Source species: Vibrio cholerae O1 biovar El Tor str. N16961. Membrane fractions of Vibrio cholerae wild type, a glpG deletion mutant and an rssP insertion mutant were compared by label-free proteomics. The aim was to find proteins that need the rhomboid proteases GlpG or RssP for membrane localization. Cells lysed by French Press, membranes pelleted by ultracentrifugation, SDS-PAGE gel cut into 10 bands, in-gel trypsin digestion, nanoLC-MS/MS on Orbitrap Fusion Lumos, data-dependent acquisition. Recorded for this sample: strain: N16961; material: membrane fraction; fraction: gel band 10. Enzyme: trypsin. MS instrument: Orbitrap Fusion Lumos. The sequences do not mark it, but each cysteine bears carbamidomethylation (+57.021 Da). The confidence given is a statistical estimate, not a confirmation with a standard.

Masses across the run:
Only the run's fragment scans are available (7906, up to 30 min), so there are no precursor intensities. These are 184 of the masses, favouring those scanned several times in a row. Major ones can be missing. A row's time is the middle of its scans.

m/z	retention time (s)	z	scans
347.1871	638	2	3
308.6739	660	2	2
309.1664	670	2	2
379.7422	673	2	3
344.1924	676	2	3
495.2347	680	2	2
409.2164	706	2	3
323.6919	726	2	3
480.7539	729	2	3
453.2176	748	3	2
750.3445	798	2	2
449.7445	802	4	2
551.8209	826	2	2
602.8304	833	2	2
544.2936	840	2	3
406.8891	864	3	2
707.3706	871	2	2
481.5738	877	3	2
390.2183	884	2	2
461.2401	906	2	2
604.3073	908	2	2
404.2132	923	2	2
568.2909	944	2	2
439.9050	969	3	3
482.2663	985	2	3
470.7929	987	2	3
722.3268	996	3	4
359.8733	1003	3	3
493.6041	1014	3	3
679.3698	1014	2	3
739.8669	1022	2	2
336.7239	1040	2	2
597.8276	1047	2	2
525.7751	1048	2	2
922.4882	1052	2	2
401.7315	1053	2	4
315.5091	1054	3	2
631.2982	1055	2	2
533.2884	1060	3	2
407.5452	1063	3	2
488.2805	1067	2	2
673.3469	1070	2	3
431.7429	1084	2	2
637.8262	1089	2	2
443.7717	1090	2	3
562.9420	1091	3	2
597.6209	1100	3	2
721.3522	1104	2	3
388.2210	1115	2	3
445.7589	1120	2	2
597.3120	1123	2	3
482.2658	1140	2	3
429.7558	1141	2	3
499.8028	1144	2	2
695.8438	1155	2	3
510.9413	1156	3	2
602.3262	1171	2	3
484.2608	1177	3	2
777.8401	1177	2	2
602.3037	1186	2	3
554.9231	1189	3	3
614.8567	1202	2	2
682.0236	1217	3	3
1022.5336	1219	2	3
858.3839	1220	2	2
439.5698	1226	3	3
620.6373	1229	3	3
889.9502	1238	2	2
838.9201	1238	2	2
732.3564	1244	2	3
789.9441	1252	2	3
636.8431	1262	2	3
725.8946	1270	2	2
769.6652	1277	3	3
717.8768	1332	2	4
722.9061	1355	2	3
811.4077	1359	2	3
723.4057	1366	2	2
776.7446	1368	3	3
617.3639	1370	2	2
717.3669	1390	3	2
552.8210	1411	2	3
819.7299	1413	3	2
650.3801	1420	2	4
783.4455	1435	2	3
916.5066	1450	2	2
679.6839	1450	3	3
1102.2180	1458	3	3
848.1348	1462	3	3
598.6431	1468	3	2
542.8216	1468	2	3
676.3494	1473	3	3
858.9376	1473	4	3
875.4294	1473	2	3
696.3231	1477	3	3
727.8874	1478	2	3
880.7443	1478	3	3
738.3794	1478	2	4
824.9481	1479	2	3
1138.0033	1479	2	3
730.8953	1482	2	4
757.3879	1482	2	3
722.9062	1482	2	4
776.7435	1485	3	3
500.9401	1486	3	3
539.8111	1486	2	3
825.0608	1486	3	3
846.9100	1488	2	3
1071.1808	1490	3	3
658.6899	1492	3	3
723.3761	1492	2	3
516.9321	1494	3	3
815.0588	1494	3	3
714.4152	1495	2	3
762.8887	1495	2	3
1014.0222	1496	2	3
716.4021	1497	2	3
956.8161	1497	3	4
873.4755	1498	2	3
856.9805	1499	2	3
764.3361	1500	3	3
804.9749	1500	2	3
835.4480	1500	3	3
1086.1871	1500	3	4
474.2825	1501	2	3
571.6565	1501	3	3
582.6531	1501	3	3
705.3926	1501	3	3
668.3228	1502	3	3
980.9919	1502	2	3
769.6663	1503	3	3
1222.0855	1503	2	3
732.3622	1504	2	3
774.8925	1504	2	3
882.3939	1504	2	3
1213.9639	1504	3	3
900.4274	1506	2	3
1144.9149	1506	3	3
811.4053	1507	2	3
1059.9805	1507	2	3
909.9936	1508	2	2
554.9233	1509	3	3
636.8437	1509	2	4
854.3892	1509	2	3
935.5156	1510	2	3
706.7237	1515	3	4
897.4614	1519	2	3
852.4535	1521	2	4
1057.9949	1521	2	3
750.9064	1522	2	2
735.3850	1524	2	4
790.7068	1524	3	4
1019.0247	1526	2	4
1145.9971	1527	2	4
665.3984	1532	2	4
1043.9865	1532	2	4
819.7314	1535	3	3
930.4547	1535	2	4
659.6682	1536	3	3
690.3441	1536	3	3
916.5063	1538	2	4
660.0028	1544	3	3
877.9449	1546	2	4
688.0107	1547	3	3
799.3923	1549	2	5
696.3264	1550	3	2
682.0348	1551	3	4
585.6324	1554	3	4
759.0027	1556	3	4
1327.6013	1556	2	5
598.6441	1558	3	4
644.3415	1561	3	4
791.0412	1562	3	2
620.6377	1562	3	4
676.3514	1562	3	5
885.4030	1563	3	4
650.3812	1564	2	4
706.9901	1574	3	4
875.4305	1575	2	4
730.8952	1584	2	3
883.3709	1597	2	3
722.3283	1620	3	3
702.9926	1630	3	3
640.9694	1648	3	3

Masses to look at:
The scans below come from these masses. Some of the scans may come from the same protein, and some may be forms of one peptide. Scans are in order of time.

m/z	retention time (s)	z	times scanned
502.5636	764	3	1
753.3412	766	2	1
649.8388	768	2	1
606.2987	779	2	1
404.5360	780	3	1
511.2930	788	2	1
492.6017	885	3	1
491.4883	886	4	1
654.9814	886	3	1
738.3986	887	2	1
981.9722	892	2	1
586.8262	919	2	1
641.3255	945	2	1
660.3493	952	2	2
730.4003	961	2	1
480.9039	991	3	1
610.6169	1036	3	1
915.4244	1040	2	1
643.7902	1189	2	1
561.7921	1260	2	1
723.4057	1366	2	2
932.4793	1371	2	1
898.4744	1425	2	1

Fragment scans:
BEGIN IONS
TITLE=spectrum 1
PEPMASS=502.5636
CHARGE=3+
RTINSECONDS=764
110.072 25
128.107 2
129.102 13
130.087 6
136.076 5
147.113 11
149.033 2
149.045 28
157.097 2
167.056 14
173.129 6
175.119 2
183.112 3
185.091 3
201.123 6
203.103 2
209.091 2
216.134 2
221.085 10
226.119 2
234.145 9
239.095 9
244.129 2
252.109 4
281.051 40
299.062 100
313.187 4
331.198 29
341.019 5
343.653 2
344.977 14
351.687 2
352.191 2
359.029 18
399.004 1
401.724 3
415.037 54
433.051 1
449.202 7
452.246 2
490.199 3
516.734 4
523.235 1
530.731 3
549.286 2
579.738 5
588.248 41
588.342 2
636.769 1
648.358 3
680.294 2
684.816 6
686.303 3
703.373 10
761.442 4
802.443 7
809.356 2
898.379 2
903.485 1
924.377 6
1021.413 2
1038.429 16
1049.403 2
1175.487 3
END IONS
Ions assigned: y1+ +K = 147.113; y2+ +S = 234.145; y3+ +P = 331.198; y11++ = 684.816; b2+ +HN = 252.109; b4+ +DR = 523.235; b5+ +Y = 686.303; b5++ = 343.653; b7++ +PN = 449.202; b8++ +Y = 530.731; b9+ +D = 1175.487; b9++ = 588.248; b10++ +P = 636.769; b11++ +S = 680.294; y1-H2O+ = 129.102; y1-NH3+ = 130.087; y2-H2O+ = 216.134; y3-H2O+ = 313.187; y3-H2O++ = 157.097; b9-NH3++ = 579.738; immonium H = 110.072; immonium Y = 136.076
Proposed sequence: HNDRYPNYDPSK (secure, 99%)
Probable co-eluting peptide: VTVDGDIKR (2+, m/z 501.78): y1+ = 175.119; b2+ = 201.123; y5+ = 588.342; y6+ = 703.373; y7+ = 802.443; y8+ = 903.485

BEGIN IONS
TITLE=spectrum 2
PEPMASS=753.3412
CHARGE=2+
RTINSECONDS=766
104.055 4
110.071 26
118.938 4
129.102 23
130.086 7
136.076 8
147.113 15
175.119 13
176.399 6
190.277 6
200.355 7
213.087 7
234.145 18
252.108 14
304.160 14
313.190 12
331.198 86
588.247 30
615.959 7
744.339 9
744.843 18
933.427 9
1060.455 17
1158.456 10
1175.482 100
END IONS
The same neutral mass as scan 1, in a different charge state and at about the same time. Shared peaks include that scan's b2+, b9+, b9++, y1+, y2+ and y3+.
Ions assigned: y1+ +K = 147.113; y2+ +S = 234.145; y3+ +P = 331.198; b2+ +HN = 252.108; b8+ = 1060.455; b9+ +D = 1175.482; b9++ = 588.247; y1-H2O+ = 129.102; y1-NH3+ = 130.086; y3-H2O+ = 313.190; b9-NH3+ = 1158.456; p-H2O++ = 744.339; DP internal = 213.087; immonium H = 110.071; immonium Y = 136.076
Proposed sequence: HNDRYPNYDPSK (probable, 90%)

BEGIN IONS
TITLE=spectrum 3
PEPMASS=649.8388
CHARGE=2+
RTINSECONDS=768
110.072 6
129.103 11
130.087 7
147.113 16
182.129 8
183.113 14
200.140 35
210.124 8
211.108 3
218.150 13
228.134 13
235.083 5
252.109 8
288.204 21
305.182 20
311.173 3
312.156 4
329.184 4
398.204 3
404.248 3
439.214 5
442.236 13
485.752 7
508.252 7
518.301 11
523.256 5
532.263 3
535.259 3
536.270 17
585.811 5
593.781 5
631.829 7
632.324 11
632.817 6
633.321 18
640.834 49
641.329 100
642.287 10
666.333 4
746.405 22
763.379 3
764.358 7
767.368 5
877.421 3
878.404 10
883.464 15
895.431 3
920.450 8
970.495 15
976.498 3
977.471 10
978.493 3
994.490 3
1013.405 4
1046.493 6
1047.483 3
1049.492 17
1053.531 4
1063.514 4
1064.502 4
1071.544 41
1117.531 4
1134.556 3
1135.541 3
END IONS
Ions assigned: y1+ +K = 147.113; y2+ +A = 218.150; y3+ +S = 305.182; y4+ +V = 404.248; y6+ +DN = 633.321; y7+ +L = 746.405; y8+ +H = 883.464; y8++ = 442.236; y9+ +S = 970.495; y9++ = 485.752; y10+ +T = 1071.544; y11++ +V = 585.811; b2+ +QV = 228.134; b3+ +T = 329.184; b8+ = 895.431; b9+ +V = 994.490; y1-H2O+ = 129.103; y1-NH3+ = 130.087; y10-H2O+ = 1053.531; b2-H2O+ = 210.124; b2-NH3+ = 211.108; b3-H2O+ = 311.173; b3-NH3+ = 312.156; b4-H2O+ = 398.204; b5-H2O+ = 535.259; b7-H2O+ = 763.379; b7-NH3+ = 764.358; b8-H2O+ = 877.421; b8-NH3+ = 878.404; b8-H2O++ = 439.214; b9-NH3+ = 977.471; b10-H2O+ = 1063.514; b10-NH3+ = 1064.502; b10-H2O++ = 532.263; b11-H2O+ = 1134.556; b11-NH3+ = 1135.541; a2+ = 200.140; p-H2O++ = 640.834; p-NH3++ = 641.329; immonium H = 110.072
Proposed sequence: QVTSHLDNVSAK (secure, 99%)

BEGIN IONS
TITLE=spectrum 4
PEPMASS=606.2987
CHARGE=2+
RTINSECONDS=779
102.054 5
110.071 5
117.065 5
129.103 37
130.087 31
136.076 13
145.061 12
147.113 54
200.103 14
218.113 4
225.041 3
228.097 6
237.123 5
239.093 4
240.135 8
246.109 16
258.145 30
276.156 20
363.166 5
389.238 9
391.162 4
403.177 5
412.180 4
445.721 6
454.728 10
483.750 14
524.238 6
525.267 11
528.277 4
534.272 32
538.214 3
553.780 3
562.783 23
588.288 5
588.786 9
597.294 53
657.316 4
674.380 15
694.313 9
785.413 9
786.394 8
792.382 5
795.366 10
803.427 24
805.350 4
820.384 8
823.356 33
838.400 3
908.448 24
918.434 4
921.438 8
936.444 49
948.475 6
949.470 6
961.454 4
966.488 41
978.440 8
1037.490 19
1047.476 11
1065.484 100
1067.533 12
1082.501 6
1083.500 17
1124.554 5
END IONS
Ions assigned: y1+ +K = 147.113; y2+ +E = 276.156; y3+ +L = 389.238; y5+ +RE = 674.380; y6+ +E = 803.427; y7+ +Y = 966.488; y7++ = 483.750; y8+ +T = 1067.533; y8++ = 534.272; y9+ +G = 1124.554; y9++ = 562.783; b2+ +SG = 145.061; b3+ +T = 246.109; b5+ +YE = 538.214; b6+ +R = 694.313; b7+ +E = 823.356; b7++ = 412.180; b8+ +L = 936.444; b9+ +E = 1065.484; y1-H2O+ = 129.103; y1-NH3+ = 130.087; y2-H2O+ = 258.145; y6-H2O+ = 785.413; y6-NH3+ = 786.394; y7-H2O+ = 948.475; y7-NH3+ = 949.470; y8-H2O++ = 525.267; y9-H2O++ = 553.780; b3-H2O+ = 228.097; b4-H2O+ = 391.162; b7-H2O+ = 805.350; b7-H2O++ = 403.177; b8-H2O+ = 918.434; b9-H2O+ = 1047.476; b9-H2O++ = 524.238; a2+ = 117.065; a3+ = 218.113; a7+ = 795.366; a8+ = 908.448; a9+ = 1037.490; p-H2O++ = 597.294; EREL internal = 528.277; immonium E = 102.054; immonium Y = 136.076
Proposed sequence: SGTYERELEK (secure, 99%)

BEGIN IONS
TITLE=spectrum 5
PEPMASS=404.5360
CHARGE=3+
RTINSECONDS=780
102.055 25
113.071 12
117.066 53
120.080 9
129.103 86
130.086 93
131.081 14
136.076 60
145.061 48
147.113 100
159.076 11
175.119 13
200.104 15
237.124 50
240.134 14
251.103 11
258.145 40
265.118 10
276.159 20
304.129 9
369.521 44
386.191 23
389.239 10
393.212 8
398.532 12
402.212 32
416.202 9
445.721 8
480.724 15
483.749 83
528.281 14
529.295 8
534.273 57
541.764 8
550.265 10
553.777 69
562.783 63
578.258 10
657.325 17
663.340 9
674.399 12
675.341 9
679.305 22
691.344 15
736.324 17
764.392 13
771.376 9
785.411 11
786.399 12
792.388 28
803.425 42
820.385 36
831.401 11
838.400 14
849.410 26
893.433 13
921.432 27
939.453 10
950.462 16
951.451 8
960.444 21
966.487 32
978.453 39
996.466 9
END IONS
Same neutral mass as scan 4, at another charge and at about the same time. Recurring here: that scan's y1+, y2+, y3+, y6+, y7+, y7++, y8++ and y9++.
Ions assigned: y1+ +K = 147.113; y2+ +E = 276.159; y3+ +L = 389.239; y6+ +ERE = 803.425; y7+ +Y = 966.487; y7++ = 483.749; y8++ +T = 534.273; y9++ +G = 562.783; b2+ +SG = 145.061; y1-H2O+ = 129.103; y1-NH3+ = 130.086; y2-H2O+ = 258.145; y6-H2O+ = 785.411; y6-NH3+ = 786.399; y6-H2O++ = 393.212; y9-H2O++ = 553.777; a2+ = 117.066; p-H2O+++ = 398.532; GT-CO internal = 131.081; GT internal = 159.076; TY-CO internal = 237.124; TY internal = 265.118; EREL internal = 528.281; TYER internal = 550.265; YERE internal = 578.258; immonium E = 102.055; immonium Y = 136.076
Proposed sequence: SGTYERELEK (secure, 99%)

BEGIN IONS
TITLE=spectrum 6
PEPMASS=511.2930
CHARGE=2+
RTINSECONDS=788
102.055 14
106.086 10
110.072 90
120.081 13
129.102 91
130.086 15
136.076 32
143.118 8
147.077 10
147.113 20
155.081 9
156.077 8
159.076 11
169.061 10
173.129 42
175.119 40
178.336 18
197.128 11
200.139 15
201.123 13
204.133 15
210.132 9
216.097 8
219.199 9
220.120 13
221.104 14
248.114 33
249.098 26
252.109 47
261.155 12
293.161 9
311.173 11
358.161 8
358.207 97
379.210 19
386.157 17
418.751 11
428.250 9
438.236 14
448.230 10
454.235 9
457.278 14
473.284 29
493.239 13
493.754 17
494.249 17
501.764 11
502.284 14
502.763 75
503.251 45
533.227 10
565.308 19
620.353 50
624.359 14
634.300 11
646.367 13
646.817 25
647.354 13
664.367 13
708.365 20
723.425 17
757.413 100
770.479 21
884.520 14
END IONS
Ions assigned: y1+ +K = 147.113; y2+ +G = 204.133; y3+ +G = 261.155; y4+ +P = 358.207; y5+ +V = 457.278; y8+ +TIV = 770.479; y9+ +N = 884.520; b2+ +HN = 252.109; b5+ +TIV = 565.308; b6+ +V = 664.367; b9++ +PGG = 438.236; y1-H2O+ = 129.102; y1-NH3+ = 130.086; b4-H2O+ = 448.230; b6-H2O+ = 646.367; b6-NH3+ = 647.354; p-H2O++ = 502.284; VPGG internal = 311.173; NTIV internal = 428.250; immonium H = 110.072
Proposed sequence: HNTIVVPGGK (secure, 99%)

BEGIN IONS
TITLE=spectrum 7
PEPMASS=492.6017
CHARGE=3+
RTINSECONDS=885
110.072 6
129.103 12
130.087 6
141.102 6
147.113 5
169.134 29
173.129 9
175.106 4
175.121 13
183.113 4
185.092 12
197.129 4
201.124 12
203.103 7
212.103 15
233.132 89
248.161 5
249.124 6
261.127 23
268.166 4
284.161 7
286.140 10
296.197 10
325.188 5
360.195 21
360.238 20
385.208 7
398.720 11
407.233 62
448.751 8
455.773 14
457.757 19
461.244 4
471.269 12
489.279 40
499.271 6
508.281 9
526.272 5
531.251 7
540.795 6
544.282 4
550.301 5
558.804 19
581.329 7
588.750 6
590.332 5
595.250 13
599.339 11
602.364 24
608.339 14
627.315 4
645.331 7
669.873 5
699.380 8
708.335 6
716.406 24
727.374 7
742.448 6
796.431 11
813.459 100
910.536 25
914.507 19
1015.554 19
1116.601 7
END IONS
Ions assigned: y1+ +R = 175.121; y3+ +GK = 360.238; y4+ +E = 489.279; y5+ +I = 602.364; y6+ +N = 716.406; y7+ +P = 813.459; y7++ = 407.233; y8+ +T = 914.507; y8++ = 457.757; y9+ +T = 1015.554; y9++ = 508.281; y10+ +T = 1116.601; y10++ = 558.804; y11++ +V = 608.339; b2+ +M(ox)I = 261.127; b3+ +V = 360.195; b4+ +T = 461.244; y4-H2O+ = 471.269; y6-NH3+ = 699.380; y7-NH3+ = 796.431; y7-NH3++ = 398.720; y8-H2O++ = 448.751; y9-H2O++ = 499.271; y11-H2O++ = 599.339; b2-CH4SO+ = 197.129; b3-CH4SO+ = 296.197; b5-H2O+ = 544.282; b6-H2O+ = 645.331; a2+ = 233.132; VT-CO internal = 173.129; TT-CO internal = 175.106; VT-H2O internal = 183.113; TT-H2O internal = 185.092; VT internal = 201.124; TT internal = 203.103; PN internal = 212.103; PNI internal = 325.188
Proposed sequence: M(ox)IVTTTPNIEGKR (secure, 99%)

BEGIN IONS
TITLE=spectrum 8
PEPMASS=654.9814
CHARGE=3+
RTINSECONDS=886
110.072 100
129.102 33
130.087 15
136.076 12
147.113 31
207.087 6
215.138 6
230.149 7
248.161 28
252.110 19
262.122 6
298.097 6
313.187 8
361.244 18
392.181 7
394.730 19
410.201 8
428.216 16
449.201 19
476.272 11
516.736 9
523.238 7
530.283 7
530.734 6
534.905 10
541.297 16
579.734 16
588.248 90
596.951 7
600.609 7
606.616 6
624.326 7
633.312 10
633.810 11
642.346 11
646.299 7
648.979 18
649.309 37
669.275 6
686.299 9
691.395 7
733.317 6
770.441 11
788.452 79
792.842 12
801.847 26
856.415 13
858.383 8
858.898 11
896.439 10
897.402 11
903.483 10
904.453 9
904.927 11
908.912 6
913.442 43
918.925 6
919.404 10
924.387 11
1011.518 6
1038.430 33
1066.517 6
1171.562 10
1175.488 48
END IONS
Against scan 1, the neutral mass is about 457.25 Da heavier. Recurring here: that scan's b2+, b4+, b5+, b7++, b8++, b9+, b9++ and y1+. Moved by the same mass, divided by the ion's charge: that scan's b11++ to 908.912 (b15++ here), y2+ to 691.395 (y6+ here), y3+ to 788.452 (y7+ here), y11++ to 913.442 (y15++ here).
Ions assigned: y1+ +K = 147.113; y2+ +T = 248.161; y3+ +L = 361.244; y4+ +D = 476.272; y6+ +SK = 691.395; y7+ +P = 788.452; y7++ = 394.730; y8+ +D = 903.483; y14++ = 856.415; y15++ +N = 913.442; b2+ +HN = 252.110; b4+ +DR = 523.238; b4++ = 262.122; b5+ +Y = 686.299; b6++ +P = 392.181; b7+ +N = 897.402; b7++ = 449.201; b8++ +Y = 530.734; b9+ +D = 1175.488; b9++ = 588.248; b13++ = 801.847; b15++ +LT = 908.912; y1-H2O+ = 129.102; y1-NH3+ = 130.087; y2-H2O+ = 230.149; y7-H2O+ = 770.441; y15-NH3++ = 904.927; b5-NH3+ = 669.275; b9-NH3++ = 579.734; b13-H2O++ = 792.842; p-H2O+++ = 648.979; p-NH3+++ = 649.309; LT internal = 215.138; PSK internal = 313.187; DPSK internal = 428.216; PSKDL internal = 541.297; PSKDLT internal = 642.346; immonium H = 110.072; immonium Y = 136.076
Proposed sequence: HNDRYPNYDPSKDLTK (secure, 99%)

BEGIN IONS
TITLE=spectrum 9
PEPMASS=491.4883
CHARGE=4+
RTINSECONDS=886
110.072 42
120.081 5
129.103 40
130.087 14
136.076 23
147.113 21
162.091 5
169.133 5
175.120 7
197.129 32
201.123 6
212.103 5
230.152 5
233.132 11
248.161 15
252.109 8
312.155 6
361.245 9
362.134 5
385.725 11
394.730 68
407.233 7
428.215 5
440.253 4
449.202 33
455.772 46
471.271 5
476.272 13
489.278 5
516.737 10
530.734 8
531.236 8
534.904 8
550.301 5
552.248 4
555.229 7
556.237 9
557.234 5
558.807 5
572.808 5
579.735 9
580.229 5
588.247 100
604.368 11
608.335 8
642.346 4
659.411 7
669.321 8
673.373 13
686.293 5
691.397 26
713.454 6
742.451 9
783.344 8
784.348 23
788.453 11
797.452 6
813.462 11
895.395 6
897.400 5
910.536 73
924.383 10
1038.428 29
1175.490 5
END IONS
Same neutral mass as scan 8, in a different charge state and at about the same time. Recurring here: that scan's b9++, y1+, y2+, y3+, y4+, y6+, y7+ and y7++.
Ions assigned: y1+ +K = 147.113; y2+ +T = 248.161; y3+ +L = 361.245; y4+ +D = 476.272; y5+ +K = 604.368; y6+ +S = 691.397; y7+ +P = 788.453; y7++ = 394.730; b2+ +HN = 252.109; b7+ = 897.400; b7++ = 449.202; b8++ +Y = 530.734; b9+ +D = 1175.490; b9++ = 588.247; b13+++ = 534.904; y1-H2O+ = 129.103; y1-NH3+ = 130.087; y2-H2O+ = 230.152; y7-H2O++ = 385.725; b9-NH3++ = 579.735; PN internal = 212.103; DPSK internal = 428.215; PSKDLT internal = 642.346; immonium H = 110.072; immonium Y = 136.076; b8++ isotope = 531.236
Proposed sequence: HNDRYPNYDPSKDLTK (secure, 99%)

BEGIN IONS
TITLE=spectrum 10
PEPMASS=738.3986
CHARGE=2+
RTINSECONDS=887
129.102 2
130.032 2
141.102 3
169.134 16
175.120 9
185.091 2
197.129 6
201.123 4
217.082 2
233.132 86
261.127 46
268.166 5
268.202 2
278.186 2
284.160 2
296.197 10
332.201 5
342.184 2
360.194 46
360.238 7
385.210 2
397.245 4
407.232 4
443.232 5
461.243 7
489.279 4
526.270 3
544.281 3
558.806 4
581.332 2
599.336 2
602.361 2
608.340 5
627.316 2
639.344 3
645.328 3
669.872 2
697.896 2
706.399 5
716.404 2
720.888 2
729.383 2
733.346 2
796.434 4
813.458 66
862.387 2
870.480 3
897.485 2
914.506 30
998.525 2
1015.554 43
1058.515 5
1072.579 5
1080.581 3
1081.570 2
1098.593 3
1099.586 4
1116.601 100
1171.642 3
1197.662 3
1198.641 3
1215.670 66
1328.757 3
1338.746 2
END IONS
The same neutral mass as scan 7, at another charge and at about the same time. Shared peaks include scan 7's y6+, y7+, y7++, y8+, y9+, y10+, y10++ and y11++.
Ions assigned: y1+ +R = 175.120; y3+ +GK = 360.238; y4+ +E = 489.279; y5+ +I = 602.361; y6+ +N = 716.404; y7+ +P = 813.458; y7++ = 407.232; y8+ +T = 914.506; y9+ +T = 1015.554; y10+ +T = 1116.601; y10++ = 558.806; y11+ +V = 1215.670; y11++ = 608.340; y12+ +I = 1328.757; b2+ +M(ox)I = 261.127; b3+ +V = 360.194; b4+ +T = 461.243; y7-NH3+ = 796.434; y8-NH3+ = 897.485; y9-NH3+ = 998.525; y10-H2O+ = 1098.593; y10-NH3+ = 1099.586; y11-H2O+ = 1197.662; y11-NH3+ = 1198.641; y11-H2O++ = 599.336; b2-CH4SO+ = 197.129; b3-CH4SO+ = 296.197; b3-H2O+ = 342.184; b4-CH4SO+ = 397.245; b4-H2O+ = 443.232; b5-H2O+ = 544.281; b6-H2O+ = 645.328; a2+ = 233.132; a3+ = 332.201; p-CH4SO++ = 706.399; VT internal = 201.123; PNIEGK internal = 639.344
Proposed sequence: M(ox)IVTTTPNIEGKR (secure, 99%)

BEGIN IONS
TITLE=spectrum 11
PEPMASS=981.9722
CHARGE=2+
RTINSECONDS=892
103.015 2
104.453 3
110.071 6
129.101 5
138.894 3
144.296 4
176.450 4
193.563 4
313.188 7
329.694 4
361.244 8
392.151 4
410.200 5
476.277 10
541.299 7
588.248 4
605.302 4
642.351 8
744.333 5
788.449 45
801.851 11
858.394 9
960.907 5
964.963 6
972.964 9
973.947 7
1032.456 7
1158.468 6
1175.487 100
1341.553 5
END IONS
Same neutral mass as scan 9, in a different charge state and at about the same time. Recurring here: scan 9's b9+, b9++, y3+, y4+ and y7+.
Ions assigned: y3+ +LTK = 361.244; y4+ +D = 476.277; y7+ +PSK = 788.449; b9+ = 1175.487; b9++ = 588.248; b12++ +PSK = 744.333; b13++ +D = 801.851; b14++ +L = 858.394; y1-H2O+ = 129.101; b9-NH3+ = 1158.468; b11-H2O+ = 1341.553; p-H2O++ = 972.964; PSK internal = 313.188; PSKDL internal = 541.299; PSKDLT internal = 642.351; immonium H = 110.071
Proposed sequence: HNDRYPNYDPSKDLTK (probable, 90%)

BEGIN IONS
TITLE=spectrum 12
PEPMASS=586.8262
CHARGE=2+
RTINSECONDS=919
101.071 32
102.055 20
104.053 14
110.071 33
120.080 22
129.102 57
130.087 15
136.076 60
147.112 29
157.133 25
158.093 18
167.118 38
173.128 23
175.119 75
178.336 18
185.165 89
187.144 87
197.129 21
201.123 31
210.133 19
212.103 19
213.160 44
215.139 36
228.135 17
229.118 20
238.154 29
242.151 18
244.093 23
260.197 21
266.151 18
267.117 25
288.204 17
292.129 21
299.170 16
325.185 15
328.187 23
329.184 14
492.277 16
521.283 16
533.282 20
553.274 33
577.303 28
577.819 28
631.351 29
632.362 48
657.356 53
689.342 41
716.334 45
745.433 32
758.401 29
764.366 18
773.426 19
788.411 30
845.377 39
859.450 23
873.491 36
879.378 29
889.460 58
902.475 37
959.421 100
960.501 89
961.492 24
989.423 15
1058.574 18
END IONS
Ions assigned: y1+ +K = 147.112; y6+ = 657.356; y6++ = 329.184; y7+ +T = 758.401; y8+ +T = 859.450; y9+ +T = 960.501; b2+ +IV = 213.160; y1-H2O+ = 129.102; y1-NH3+ = 130.087; y10-H2O++ = 521.283; a2+ = 185.165; p-H2O++ = 577.819; PNI internal = 325.185; immonium E = 102.055
Proposed sequence: IVTTTPNIEGK (probable, 90%)

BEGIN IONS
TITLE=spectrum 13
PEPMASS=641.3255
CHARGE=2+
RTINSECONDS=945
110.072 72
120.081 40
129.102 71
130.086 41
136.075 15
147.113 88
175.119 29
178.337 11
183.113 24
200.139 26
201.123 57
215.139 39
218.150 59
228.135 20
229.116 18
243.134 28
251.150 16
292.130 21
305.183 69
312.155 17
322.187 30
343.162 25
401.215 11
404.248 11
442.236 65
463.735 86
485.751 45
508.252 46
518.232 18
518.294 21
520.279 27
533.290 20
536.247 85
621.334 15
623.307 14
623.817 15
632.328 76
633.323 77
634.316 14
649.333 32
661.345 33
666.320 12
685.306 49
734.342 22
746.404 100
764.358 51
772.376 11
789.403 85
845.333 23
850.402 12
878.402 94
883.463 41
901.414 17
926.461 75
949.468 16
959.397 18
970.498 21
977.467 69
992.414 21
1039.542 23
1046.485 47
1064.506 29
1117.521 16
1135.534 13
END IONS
Compared with scan 3, the neutral mass is about 17.03 Da lighter. The peaks in common include that scan's y3+, y4+, y6+, y7+, y8+, y8++, y9+ and y9++. Moved by the same mass: scan 3's b3+ to 312.155, b8+ to 878.402, b9+ to 977.467.
Ions assigned: y1+ +K = 147.113; y2+ +A = 218.150; y3+ +S = 305.183; y4+ +V = 404.248; y5+ +N = 518.294; y6+ +D = 633.323; y7+ +L = 746.404; y8+ +H = 883.463; y8++ = 442.236; y9+ +S = 970.498; y9++ = 485.751; b3+ +(pyro)-QVT = 312.155; b5+ +SH = 536.247; b6+ +L = 649.333; b7+ +D = 764.358; b8+ +N = 878.402; b9+ +V = 977.467; b10+ +S = 1064.506; b11+ +A = 1135.534; y1-H2O+ = 129.102; y1-NH3+ = 130.086; y2-H2O+ = 200.139; y2-NH3+ = 201.123; b5-H2O+ = 518.232; b10-H2O+ = 1046.485; b11-H2O+ = 1117.521; a2+ = 183.113; a5+ = 508.252; a8+ = 850.402; a9+ = 949.468; LD internal = 229.116; HL internal = 251.150; LDN internal = 343.162; immonium H = 110.072
Proposed sequence: (pyro)-QVTSHLDNVSAK (secure, 99%)
Probable co-eluting peptide: EIIHQQMGGLR (2+, m/z 641.34): y1+ = 175.119; b2+ = 243.134; y5+ = 533.290; b5+ = 621.334; y6+ = 661.345; y7+ = 789.403; y8+ = 926.461; y9+ = 1039.542

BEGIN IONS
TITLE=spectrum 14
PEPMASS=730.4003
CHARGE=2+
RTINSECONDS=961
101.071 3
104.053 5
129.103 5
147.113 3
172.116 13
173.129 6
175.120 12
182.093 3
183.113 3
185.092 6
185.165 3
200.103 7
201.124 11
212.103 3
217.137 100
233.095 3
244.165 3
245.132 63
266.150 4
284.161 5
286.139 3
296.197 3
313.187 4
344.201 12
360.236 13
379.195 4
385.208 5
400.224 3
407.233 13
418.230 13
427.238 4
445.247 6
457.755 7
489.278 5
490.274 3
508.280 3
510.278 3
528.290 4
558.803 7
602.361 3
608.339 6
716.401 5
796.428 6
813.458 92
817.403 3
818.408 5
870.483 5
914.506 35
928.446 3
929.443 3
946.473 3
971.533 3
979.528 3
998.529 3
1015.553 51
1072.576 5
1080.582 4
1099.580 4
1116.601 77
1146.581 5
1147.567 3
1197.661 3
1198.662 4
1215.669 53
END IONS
Compared with scan 10, this peptide measures about 16.00 Da lighter. Recurring here: scan 10's y7+, y7++, y8+, y9+, y10+, y10++, y11+ and y11++. Moved by the same mass: scan 10's b2+ to 245.132, b3+ to 344.201, b4+ to 445.247.
Ions assigned: y1+ +R = 175.120; y3+ +GK = 360.236; y4+ +E = 489.278; y5+ +I = 602.361; y6+ +N = 716.401; y7+ +P = 813.458; y7++ = 407.233; y8+ +T = 914.506; y8++ = 457.755; y9+ +T = 1015.553; y9++ = 508.280; y10+ +T = 1116.601; y10++ = 558.803; y11+ +V = 1215.669; y11++ = 608.339; b2+ +MI = 245.132; b3+ +V = 344.201; b4+ +T = 445.247; y7-NH3+ = 796.428; y9-NH3+ = 998.529; y10-NH3+ = 1099.580; y11-H2O+ = 1197.661; b4-H2O+ = 427.238; b5-H2O+ = 528.290; a2+ = 217.137; VT-CO internal = 173.129; VT-H2O internal = 183.113; VT internal = 201.124; PN internal = 212.103; immonium M = 104.053; y11-H2O+ isotope = 1198.662
Proposed sequence: MIVTTTPNIEGKR (secure, 99%)

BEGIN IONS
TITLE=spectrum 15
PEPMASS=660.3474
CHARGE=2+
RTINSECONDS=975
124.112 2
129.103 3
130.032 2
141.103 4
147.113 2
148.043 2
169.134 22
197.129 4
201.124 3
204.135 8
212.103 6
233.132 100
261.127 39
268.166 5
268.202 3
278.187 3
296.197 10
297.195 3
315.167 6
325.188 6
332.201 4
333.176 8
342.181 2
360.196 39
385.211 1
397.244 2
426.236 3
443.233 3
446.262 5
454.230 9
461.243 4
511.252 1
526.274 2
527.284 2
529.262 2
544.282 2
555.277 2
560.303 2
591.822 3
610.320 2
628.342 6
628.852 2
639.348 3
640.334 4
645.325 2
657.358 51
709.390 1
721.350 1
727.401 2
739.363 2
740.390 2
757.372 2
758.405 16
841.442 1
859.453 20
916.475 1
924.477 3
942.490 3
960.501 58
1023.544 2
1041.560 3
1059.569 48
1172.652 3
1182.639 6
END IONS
Relative to scan 10, the neutral mass is about 156.10 Da lighter. The peaks in common include that scan's b2+, b3+ and b4+. Moved by the same mass: scan 10's y3+ to 204.135 (y2+ here), y4+ to 333.176 (y3+ here), y5+ to 446.262 (y4+ here), y6+ to 560.303 (y5+ here), y7+ to 657.358 (y6+ here).
Ions assigned: y1+ +K = 147.113; y2+ +G = 204.135; y3+ +E = 333.176; y4+ +I = 446.262; y5+ +N = 560.303; y6+ +P = 657.358; y7+ +T = 758.405; y8+ +T = 859.453; y9+ +T = 960.501; y10+ +V = 1059.569; y11+ +I = 1172.652; b2+ +M(ox)I = 261.127; b3+ +V = 360.196; b4+ +T = 461.243; y1-H2O+ = 129.103; y3-H2O+ = 315.167; y6-H2O+ = 639.348; y6-NH3+ = 640.334; y7-H2O+ = 740.390; y8-H2O+ = 841.442; y9-H2O+ = 942.490; y10-H2O+ = 1041.560; b2-CH4SO+ = 197.129; b3-CH4SO+ = 296.197; b3-H2O+ = 342.181; b4-CH4SO+ = 397.244; b4-H2O+ = 443.233; b5-H2O+ = 544.282; b6-H2O+ = 645.325; a2+ = 233.132; a3+ = 332.201; VT internal = 201.124; PN internal = 212.103; PNI internal = 325.188; TPNI internal = 426.236; PNIE internal = 454.230; PNIEG internal = 511.252
Proposed sequence: M(ox)IVTTTPNIEGK (secure, 99%)

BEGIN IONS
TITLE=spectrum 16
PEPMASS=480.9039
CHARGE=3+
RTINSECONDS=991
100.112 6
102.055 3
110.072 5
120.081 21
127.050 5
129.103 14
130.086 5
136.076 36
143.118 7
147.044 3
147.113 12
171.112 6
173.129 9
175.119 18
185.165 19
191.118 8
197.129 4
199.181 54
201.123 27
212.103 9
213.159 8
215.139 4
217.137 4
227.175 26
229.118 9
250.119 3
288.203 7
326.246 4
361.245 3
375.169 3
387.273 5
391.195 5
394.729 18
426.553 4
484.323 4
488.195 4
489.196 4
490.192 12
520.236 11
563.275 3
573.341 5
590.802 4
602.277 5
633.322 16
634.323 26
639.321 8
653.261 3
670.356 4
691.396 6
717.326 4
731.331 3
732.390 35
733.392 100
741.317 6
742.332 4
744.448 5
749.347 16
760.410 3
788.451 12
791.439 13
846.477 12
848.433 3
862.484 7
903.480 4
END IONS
Against scan 8, this peptide measures about 522.23 Da lighter. Shared peaks include scan 8's y1+, y3+, y6+, y7+, y7++ and y8+. Moved by the same mass: scan 8's b7+ to 375.169 (b3+ here), b9+ to 653.261 (b5+ here).
Ions assigned: y1+ +K = 147.113; y3+ +LT = 361.245; y6+ +SKD = 691.396; y7+ +P = 788.451; y7++ = 394.729; y8+ +D = 903.480; y10++ +NY = 590.802; y11++ +P = 639.321; y11+++ = 426.553; b3+ +YPN = 375.169; b5+ +YD = 653.261; y1-H2O+ = 129.103; y1-NH3+ = 130.086; immonium Y = 136.076
Proposed sequence: YPNYDPSKDLTK (secure, 99%)
Probable co-eluting peptide: IIVIESER (2+, m/z 479.78): y1+ = 175.119; b2+ = 227.175; b3+ = 326.246; y3+ = 391.195; y4+ = 520.236; y5+ = 633.322; y6+ = 732.390

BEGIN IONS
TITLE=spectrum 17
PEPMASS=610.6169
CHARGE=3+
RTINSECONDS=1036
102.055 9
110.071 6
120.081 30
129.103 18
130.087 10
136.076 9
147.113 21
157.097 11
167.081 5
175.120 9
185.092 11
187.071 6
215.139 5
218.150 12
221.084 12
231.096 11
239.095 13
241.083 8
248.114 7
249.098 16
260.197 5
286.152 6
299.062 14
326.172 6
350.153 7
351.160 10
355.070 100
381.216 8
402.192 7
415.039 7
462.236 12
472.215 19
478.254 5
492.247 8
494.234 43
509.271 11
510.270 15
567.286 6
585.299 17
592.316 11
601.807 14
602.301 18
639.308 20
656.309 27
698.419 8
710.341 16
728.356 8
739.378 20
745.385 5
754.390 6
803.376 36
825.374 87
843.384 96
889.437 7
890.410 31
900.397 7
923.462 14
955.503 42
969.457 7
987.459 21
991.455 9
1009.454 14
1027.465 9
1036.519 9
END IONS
Ions assigned: y1+ +K = 147.113; y2+ +A = 218.150; y3+ +Y = 381.216; y4+ +Q = 509.271; y5+ +M(ox) = 656.309; y6+ +F = 803.376; y6++ = 402.192; y7+ +S = 890.410; y8+ +P = 987.459; y8++ = 494.234; b6+ = 728.356; b7+ +D = 843.384; b9+ +PS = 1027.465; y1-H2O+ = 129.103; y1-NH3+ = 130.087; y4-NH3+ = 492.247; y6-CH4SO+ = 739.378; y8-CH4SO+ = 923.462; y8-H2O+ = 969.457; y8-CH4SO++ = 462.236; b2-H2O+ = 241.083; b4-H2O+ = 510.270; b5-H2O+ = 639.308; b6-H2O+ = 710.341; b7-H2O+ = 825.374; b9-H2O+ = 1009.454; a1+ = 102.055; a2+ = 231.096; PS-CO internal = 157.097; PS-H2O internal = 167.081; PS internal = 185.092; AD internal = 187.071; RE internal = 286.152; READ internal = 472.215; immonium F = 120.081; immonium Y = 136.076
Proposed sequence: EEIREADPSFM(ox)QYAK (secure, 99%)

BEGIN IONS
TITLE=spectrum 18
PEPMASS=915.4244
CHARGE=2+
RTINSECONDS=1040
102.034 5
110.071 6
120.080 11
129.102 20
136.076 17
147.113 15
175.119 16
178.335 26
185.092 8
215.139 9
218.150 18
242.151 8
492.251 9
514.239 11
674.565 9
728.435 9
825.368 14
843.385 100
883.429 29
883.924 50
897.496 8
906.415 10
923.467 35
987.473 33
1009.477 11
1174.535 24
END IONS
Same neutral mass as scan 17, in a different charge state and at about the same time. Recurring here: that scan's b7+, y1+, y2+ and y8+.
Ions assigned: y1+ +K = 147.113; y2+ +A = 218.150; y8+ = 987.473; b7+ = 843.385; b9++ +PS = 514.239; b10+ +F = 1174.535; y1-H2O+ = 129.102; y4-NH3+ = 492.251; y8-CH4SO+ = 923.467; b7-H2O+ = 825.368; p-CH4SO++ = 883.429; p-H2O++ = 906.415; PS internal = 185.092; immonium F = 120.080; immonium Y = 136.076; p-CH4SO++ isotope = 883.924
Proposed sequence: EEIREADPSFM(ox)QYAK (probable, 90%)

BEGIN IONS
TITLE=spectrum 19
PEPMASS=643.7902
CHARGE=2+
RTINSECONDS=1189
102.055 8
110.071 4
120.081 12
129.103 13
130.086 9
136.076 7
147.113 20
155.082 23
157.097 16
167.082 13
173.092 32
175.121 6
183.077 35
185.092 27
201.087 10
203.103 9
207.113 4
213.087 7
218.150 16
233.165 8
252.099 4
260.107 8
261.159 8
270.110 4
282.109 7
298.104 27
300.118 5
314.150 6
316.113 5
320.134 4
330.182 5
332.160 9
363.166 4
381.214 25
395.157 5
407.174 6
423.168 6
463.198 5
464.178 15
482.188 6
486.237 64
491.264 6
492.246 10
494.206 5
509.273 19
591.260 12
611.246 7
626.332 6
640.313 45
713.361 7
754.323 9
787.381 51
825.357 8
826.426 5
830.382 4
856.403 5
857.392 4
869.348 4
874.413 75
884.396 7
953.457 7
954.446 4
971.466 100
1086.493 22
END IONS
Compared with scan 17, the neutral mass is about 543.26 Da lighter. Shared peaks include that scan's y1+, y2+, y3+ and y4+.
Ions assigned: y1+ +K = 147.113; y2+ +A = 218.150; y3+ +Y = 381.214; y4+ +Q = 509.273; y5+ +M = 640.313; y6+ +F = 787.381; y7+ +S = 874.413; y8+ +P = 971.466; y8++ = 486.237; y9+ +D = 1086.493; b2+ +EA = 201.087; b3+ +D = 316.113; y1-H2O+ = 129.103; y1-NH3+ = 130.086; y4-H2O+ = 491.264; y4-NH3+ = 492.246; y7-H2O+ = 856.403; y7-NH3+ = 857.392; y8-H2O+ = 953.457; y8-NH3+ = 954.446; b2-H2O+ = 183.077; b3-H2O+ = 298.104; b4-H2O+ = 395.157; b5-H2O+ = 482.188; a1+ = 102.055; a2+ = 173.092; PS-CO internal = 157.097; PS-H2O internal = 167.082; PS internal = 185.092; DP internal = 213.087; MQ internal = 260.107; DPS-H2O internal = 282.109; DPS internal = 300.118; PSF-H2O internal = 314.150; PSF internal = 332.160; QYA internal = 363.166; FMQ internal = 407.174; MQY internal = 423.168; PSFM internal = 463.198; SFMQ internal = 494.206; PSFMQ internal = 591.260; PSFMQY internal = 754.323; immonium F = 120.081; immonium Y = 136.076
Proposed sequence: EADPSFMQYAK (secure, 99%)

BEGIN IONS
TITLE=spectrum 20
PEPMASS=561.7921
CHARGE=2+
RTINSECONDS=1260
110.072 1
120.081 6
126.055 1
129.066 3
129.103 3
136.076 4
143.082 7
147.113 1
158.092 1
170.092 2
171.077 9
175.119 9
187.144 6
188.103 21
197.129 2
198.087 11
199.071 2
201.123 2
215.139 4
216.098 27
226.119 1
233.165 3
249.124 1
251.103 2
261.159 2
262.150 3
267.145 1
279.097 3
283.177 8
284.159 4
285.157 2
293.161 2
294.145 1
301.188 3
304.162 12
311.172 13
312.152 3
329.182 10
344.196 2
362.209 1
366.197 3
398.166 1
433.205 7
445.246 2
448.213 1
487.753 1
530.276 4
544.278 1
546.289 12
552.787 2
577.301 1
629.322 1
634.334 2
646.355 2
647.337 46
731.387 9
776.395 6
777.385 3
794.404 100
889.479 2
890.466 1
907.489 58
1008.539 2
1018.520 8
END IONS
Ions assigned: y1+ +R = 175.119; y2+ +E = 304.162; y3+ +E = 433.205; y4+ +L = 546.289; y5+ +T = 647.337; y6+ +F = 794.404; y7+ +L = 907.489; y8+ +T = 1008.539; b2+ +NT = 216.098; b3+ +L = 329.182; b5+ +FT = 577.301; y1-NH3+ = 158.092; y5-H2O+ = 629.322; y6-H2O+ = 776.395; y6-NH3+ = 777.385; y7-H2O+ = 889.479; y7-NH3+ = 890.466; y7-H2O++ = 445.246; b2-H2O+ = 198.087; b2-NH3+ = 199.071; b3-H2O+ = 311.172; b3-NH3+ = 312.152; a2+ = 188.103; a3+ = 301.188; p-H2O++ = 552.787; TL-CO internal = 187.144; TL-H2O internal = 197.129; TL internal = 215.139; LF-CO internal = 233.165; FT internal = 249.124; LF internal = 261.159; TLF-H2O internal = 344.196; TLF internal = 362.209; immonium F = 120.081
Proposed sequence: NTLFTLEER (secure, 99%)

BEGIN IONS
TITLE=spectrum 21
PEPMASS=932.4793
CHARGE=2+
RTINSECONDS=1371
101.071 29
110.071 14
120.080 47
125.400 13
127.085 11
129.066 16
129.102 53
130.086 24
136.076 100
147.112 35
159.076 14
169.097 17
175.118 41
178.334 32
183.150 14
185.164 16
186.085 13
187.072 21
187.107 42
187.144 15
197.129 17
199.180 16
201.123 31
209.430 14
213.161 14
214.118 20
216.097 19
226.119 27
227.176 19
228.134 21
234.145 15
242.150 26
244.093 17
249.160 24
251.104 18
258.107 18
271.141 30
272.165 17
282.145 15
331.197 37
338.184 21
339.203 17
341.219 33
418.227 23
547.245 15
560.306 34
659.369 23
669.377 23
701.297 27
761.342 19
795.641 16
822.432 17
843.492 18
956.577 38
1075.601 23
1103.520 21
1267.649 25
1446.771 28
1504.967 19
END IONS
Ions assigned: y1+ +K = 147.112; y2+ +S = 234.145; y3+ +P = 331.197; y4+ +S = 418.227; y6+ +AA = 560.306; y7+ +V = 659.369; y9+ +IA = 843.492; y10+ +I = 956.577; y14+ = 1446.771; b3+ +AAQ = 271.141; y1-H2O+ = 129.102; y1-NH3+ = 130.086; AVA internal = 242.150; immonium Q = 101.071; immonium F = 120.080
Proposed sequence: AAQM(ox)FDEVIIAVAASPSK (secure, 99%)

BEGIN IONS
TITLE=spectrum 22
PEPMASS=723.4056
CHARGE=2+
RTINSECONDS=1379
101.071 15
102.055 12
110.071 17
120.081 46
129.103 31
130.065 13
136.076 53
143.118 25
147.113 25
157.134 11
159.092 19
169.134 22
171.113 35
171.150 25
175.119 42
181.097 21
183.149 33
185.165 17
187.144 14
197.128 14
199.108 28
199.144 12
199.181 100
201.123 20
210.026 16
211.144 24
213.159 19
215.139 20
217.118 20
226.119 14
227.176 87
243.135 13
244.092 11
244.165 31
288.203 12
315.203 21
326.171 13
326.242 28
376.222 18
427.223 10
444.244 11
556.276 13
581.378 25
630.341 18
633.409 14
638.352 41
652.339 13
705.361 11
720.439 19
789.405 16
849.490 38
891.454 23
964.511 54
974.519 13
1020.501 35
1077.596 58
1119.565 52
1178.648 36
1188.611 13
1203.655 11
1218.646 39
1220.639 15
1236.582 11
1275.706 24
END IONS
Ions assigned: y1+ +R = 175.119; y2+ +I = 288.203; y5+ +FVV = 633.409; y6+ +S = 720.439; y7+ +E = 849.490; y8+ +D = 964.511; y9+ +L = 1077.596; y10+ +T = 1178.648; y11+ +P = 1275.706; y11++ = 638.352; b2+ +GI = 171.113; a2+ = 143.118; PTLD internal = 427.223; immonium E = 102.055; immonium F = 120.081
Proposed sequence: GIPTLDESFVVIR (secure, 99%)
Probable co-eluting peptide: LIVVENFSVEAPK (2+, m/z 722.90): y1+ = 147.113; b2+ = 227.176; y2+ = 244.165; y3+ = 315.203; b3+ = 326.242; y4+ = 444.244; y8+ = 891.454; y9+ = 1020.501; y10+ = 1119.565; y11+ = 1218.646

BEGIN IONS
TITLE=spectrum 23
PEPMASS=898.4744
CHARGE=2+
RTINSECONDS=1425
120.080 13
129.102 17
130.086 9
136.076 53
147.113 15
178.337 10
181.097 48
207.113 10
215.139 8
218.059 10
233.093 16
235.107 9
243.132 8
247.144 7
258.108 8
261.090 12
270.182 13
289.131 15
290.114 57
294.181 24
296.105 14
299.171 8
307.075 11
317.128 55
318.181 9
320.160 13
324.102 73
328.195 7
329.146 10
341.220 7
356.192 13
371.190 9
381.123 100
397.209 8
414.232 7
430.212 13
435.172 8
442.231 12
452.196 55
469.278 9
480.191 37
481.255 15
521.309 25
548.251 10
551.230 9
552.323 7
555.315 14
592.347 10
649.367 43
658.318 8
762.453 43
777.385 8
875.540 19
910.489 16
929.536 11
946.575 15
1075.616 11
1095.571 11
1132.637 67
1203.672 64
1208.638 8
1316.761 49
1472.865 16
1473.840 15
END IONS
Ions assigned: y1+ +K = 147.113; y2+ +F = 294.181; y4+ +NI = 521.309; y5+ +A = 592.347; y6+ +G = 649.367; y7+ +L = 762.453; y8+ +I = 875.540; y9+ +A = 946.575; y10+ +E = 1075.616; y11+ +G = 1132.637; y12+ +A = 1203.672; y13+ +I = 1316.761; b2+ +YC = 324.102; b3+ +G = 381.123; b4+ +V = 480.191; y1-H2O+ = 129.102; y1-NH3+ = 130.086; a2+ = 296.105; a4+ = 452.196; CG internal = 218.059; AGE internal = 258.108; GVI internal = 270.182; ANI internal = 299.171; CGV internal = 317.128; AGEA internal = 329.146; GVIA internal = 341.220; LGAN internal = 356.192; CGVI internal = 430.212; immonium F = 120.080; immonium Y = 136.076
Proposed sequence: YCGVIAGEAILGANIFK (secure, 99%)

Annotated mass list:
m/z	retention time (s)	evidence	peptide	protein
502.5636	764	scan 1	HNDRYPNYDPSK	Uncharacterized protein (Q9KKY4)
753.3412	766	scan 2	HNDRYPNYDPSK	Uncharacterized protein (Q9KKY4)
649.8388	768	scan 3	QVTSHLDNVSAK	coaD
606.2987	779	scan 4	SGTYERELEK	VC0395_0288 (or a close relative)
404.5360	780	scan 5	SGTYERELEK	VC0395_0288 (or a close relative)
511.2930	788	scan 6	HNTIVVPGGK	Probable phosphoribulokinase (Q9KNW7)
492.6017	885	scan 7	M(ox)IVTTTPNIEGKR	VC0395_0288 (or a close relative)
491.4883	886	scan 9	HNDRYPNYDPSKDLTK	Uncharacterized protein (Q9KKY4)
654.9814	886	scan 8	HNDRYPNYDPSKDLTK	Uncharacterized protein (Q9KKY4)
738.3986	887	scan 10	M(ox)IVTTTPNIEGKR	VC0395_0288 (or a close relative)
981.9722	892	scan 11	HNDRYPNYDPSKDLTK	Uncharacterized protein (Q9KKY4)
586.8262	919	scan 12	IVTTTPNIEGK	VC0395_0288 (or a close relative)
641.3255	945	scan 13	(pyro)-QVTSHLDNVSAK	coaD
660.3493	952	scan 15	M(ox)IVTTTPNIEGK	VC0395_0288 (or a close relative)
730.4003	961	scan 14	MIVTTTPNIEGKR	VC0395_0288 (or a close relative)
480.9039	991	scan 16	YPNYDPSKDLTK	Uncharacterized protein (Q9KKY4)
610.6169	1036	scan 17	EEIREADPSFM(ox)QYAK	Uncharacterized protein (Q9KKY4)
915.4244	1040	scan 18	EEIREADPSFM(ox)QYAK	Uncharacterized protein (Q9KKY4)
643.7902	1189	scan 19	EADPSFMQYAK	Uncharacterized protein (Q9KKY4)
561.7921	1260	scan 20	NTLFTLEER	coaD
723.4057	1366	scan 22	GIPTLDESFVVIR	Probable phosphoribulokinase (Q9KNW7)
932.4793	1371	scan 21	AAQM(ox)FDEVIIAVAASPSK	coaD
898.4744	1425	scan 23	YCGVIAGEAILGANIFK	VC0395_0288 (or a close relative)

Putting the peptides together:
- Scans 1, 2, 8, 9, 11, 16, 17, 18 and 19: 5 peptides of Uncharacterized protein (VC_A0966, Q9KKY4). These scans cover residues 12-27 and 45-59 of its 98 residues.
- Scans 3, 13, 20 and 21: 3 peptides of Phosphopantetheine adenylyltransferase (coaD, Q9KVC4). These scans cover residues 29-55 and 61-72 of its 164 residues.
- Scans 4, 5, 7, 10, 12, 14, 15 and 23: 5 peptides of UPF0145 protein VC0395_0288/VC395_A0976 (VC0395_0288, A5F0W1). These scans cover residues 1-13, 17-33 and 47-56 of its 106 residues. Each could also come from a close relative.
- Scans 6 and 22: 2 peptides of Probable phosphoribulokinase (VC_2613, Q9KNW7). These scans cover residues 221-233 and 257-266 of its 289 residues.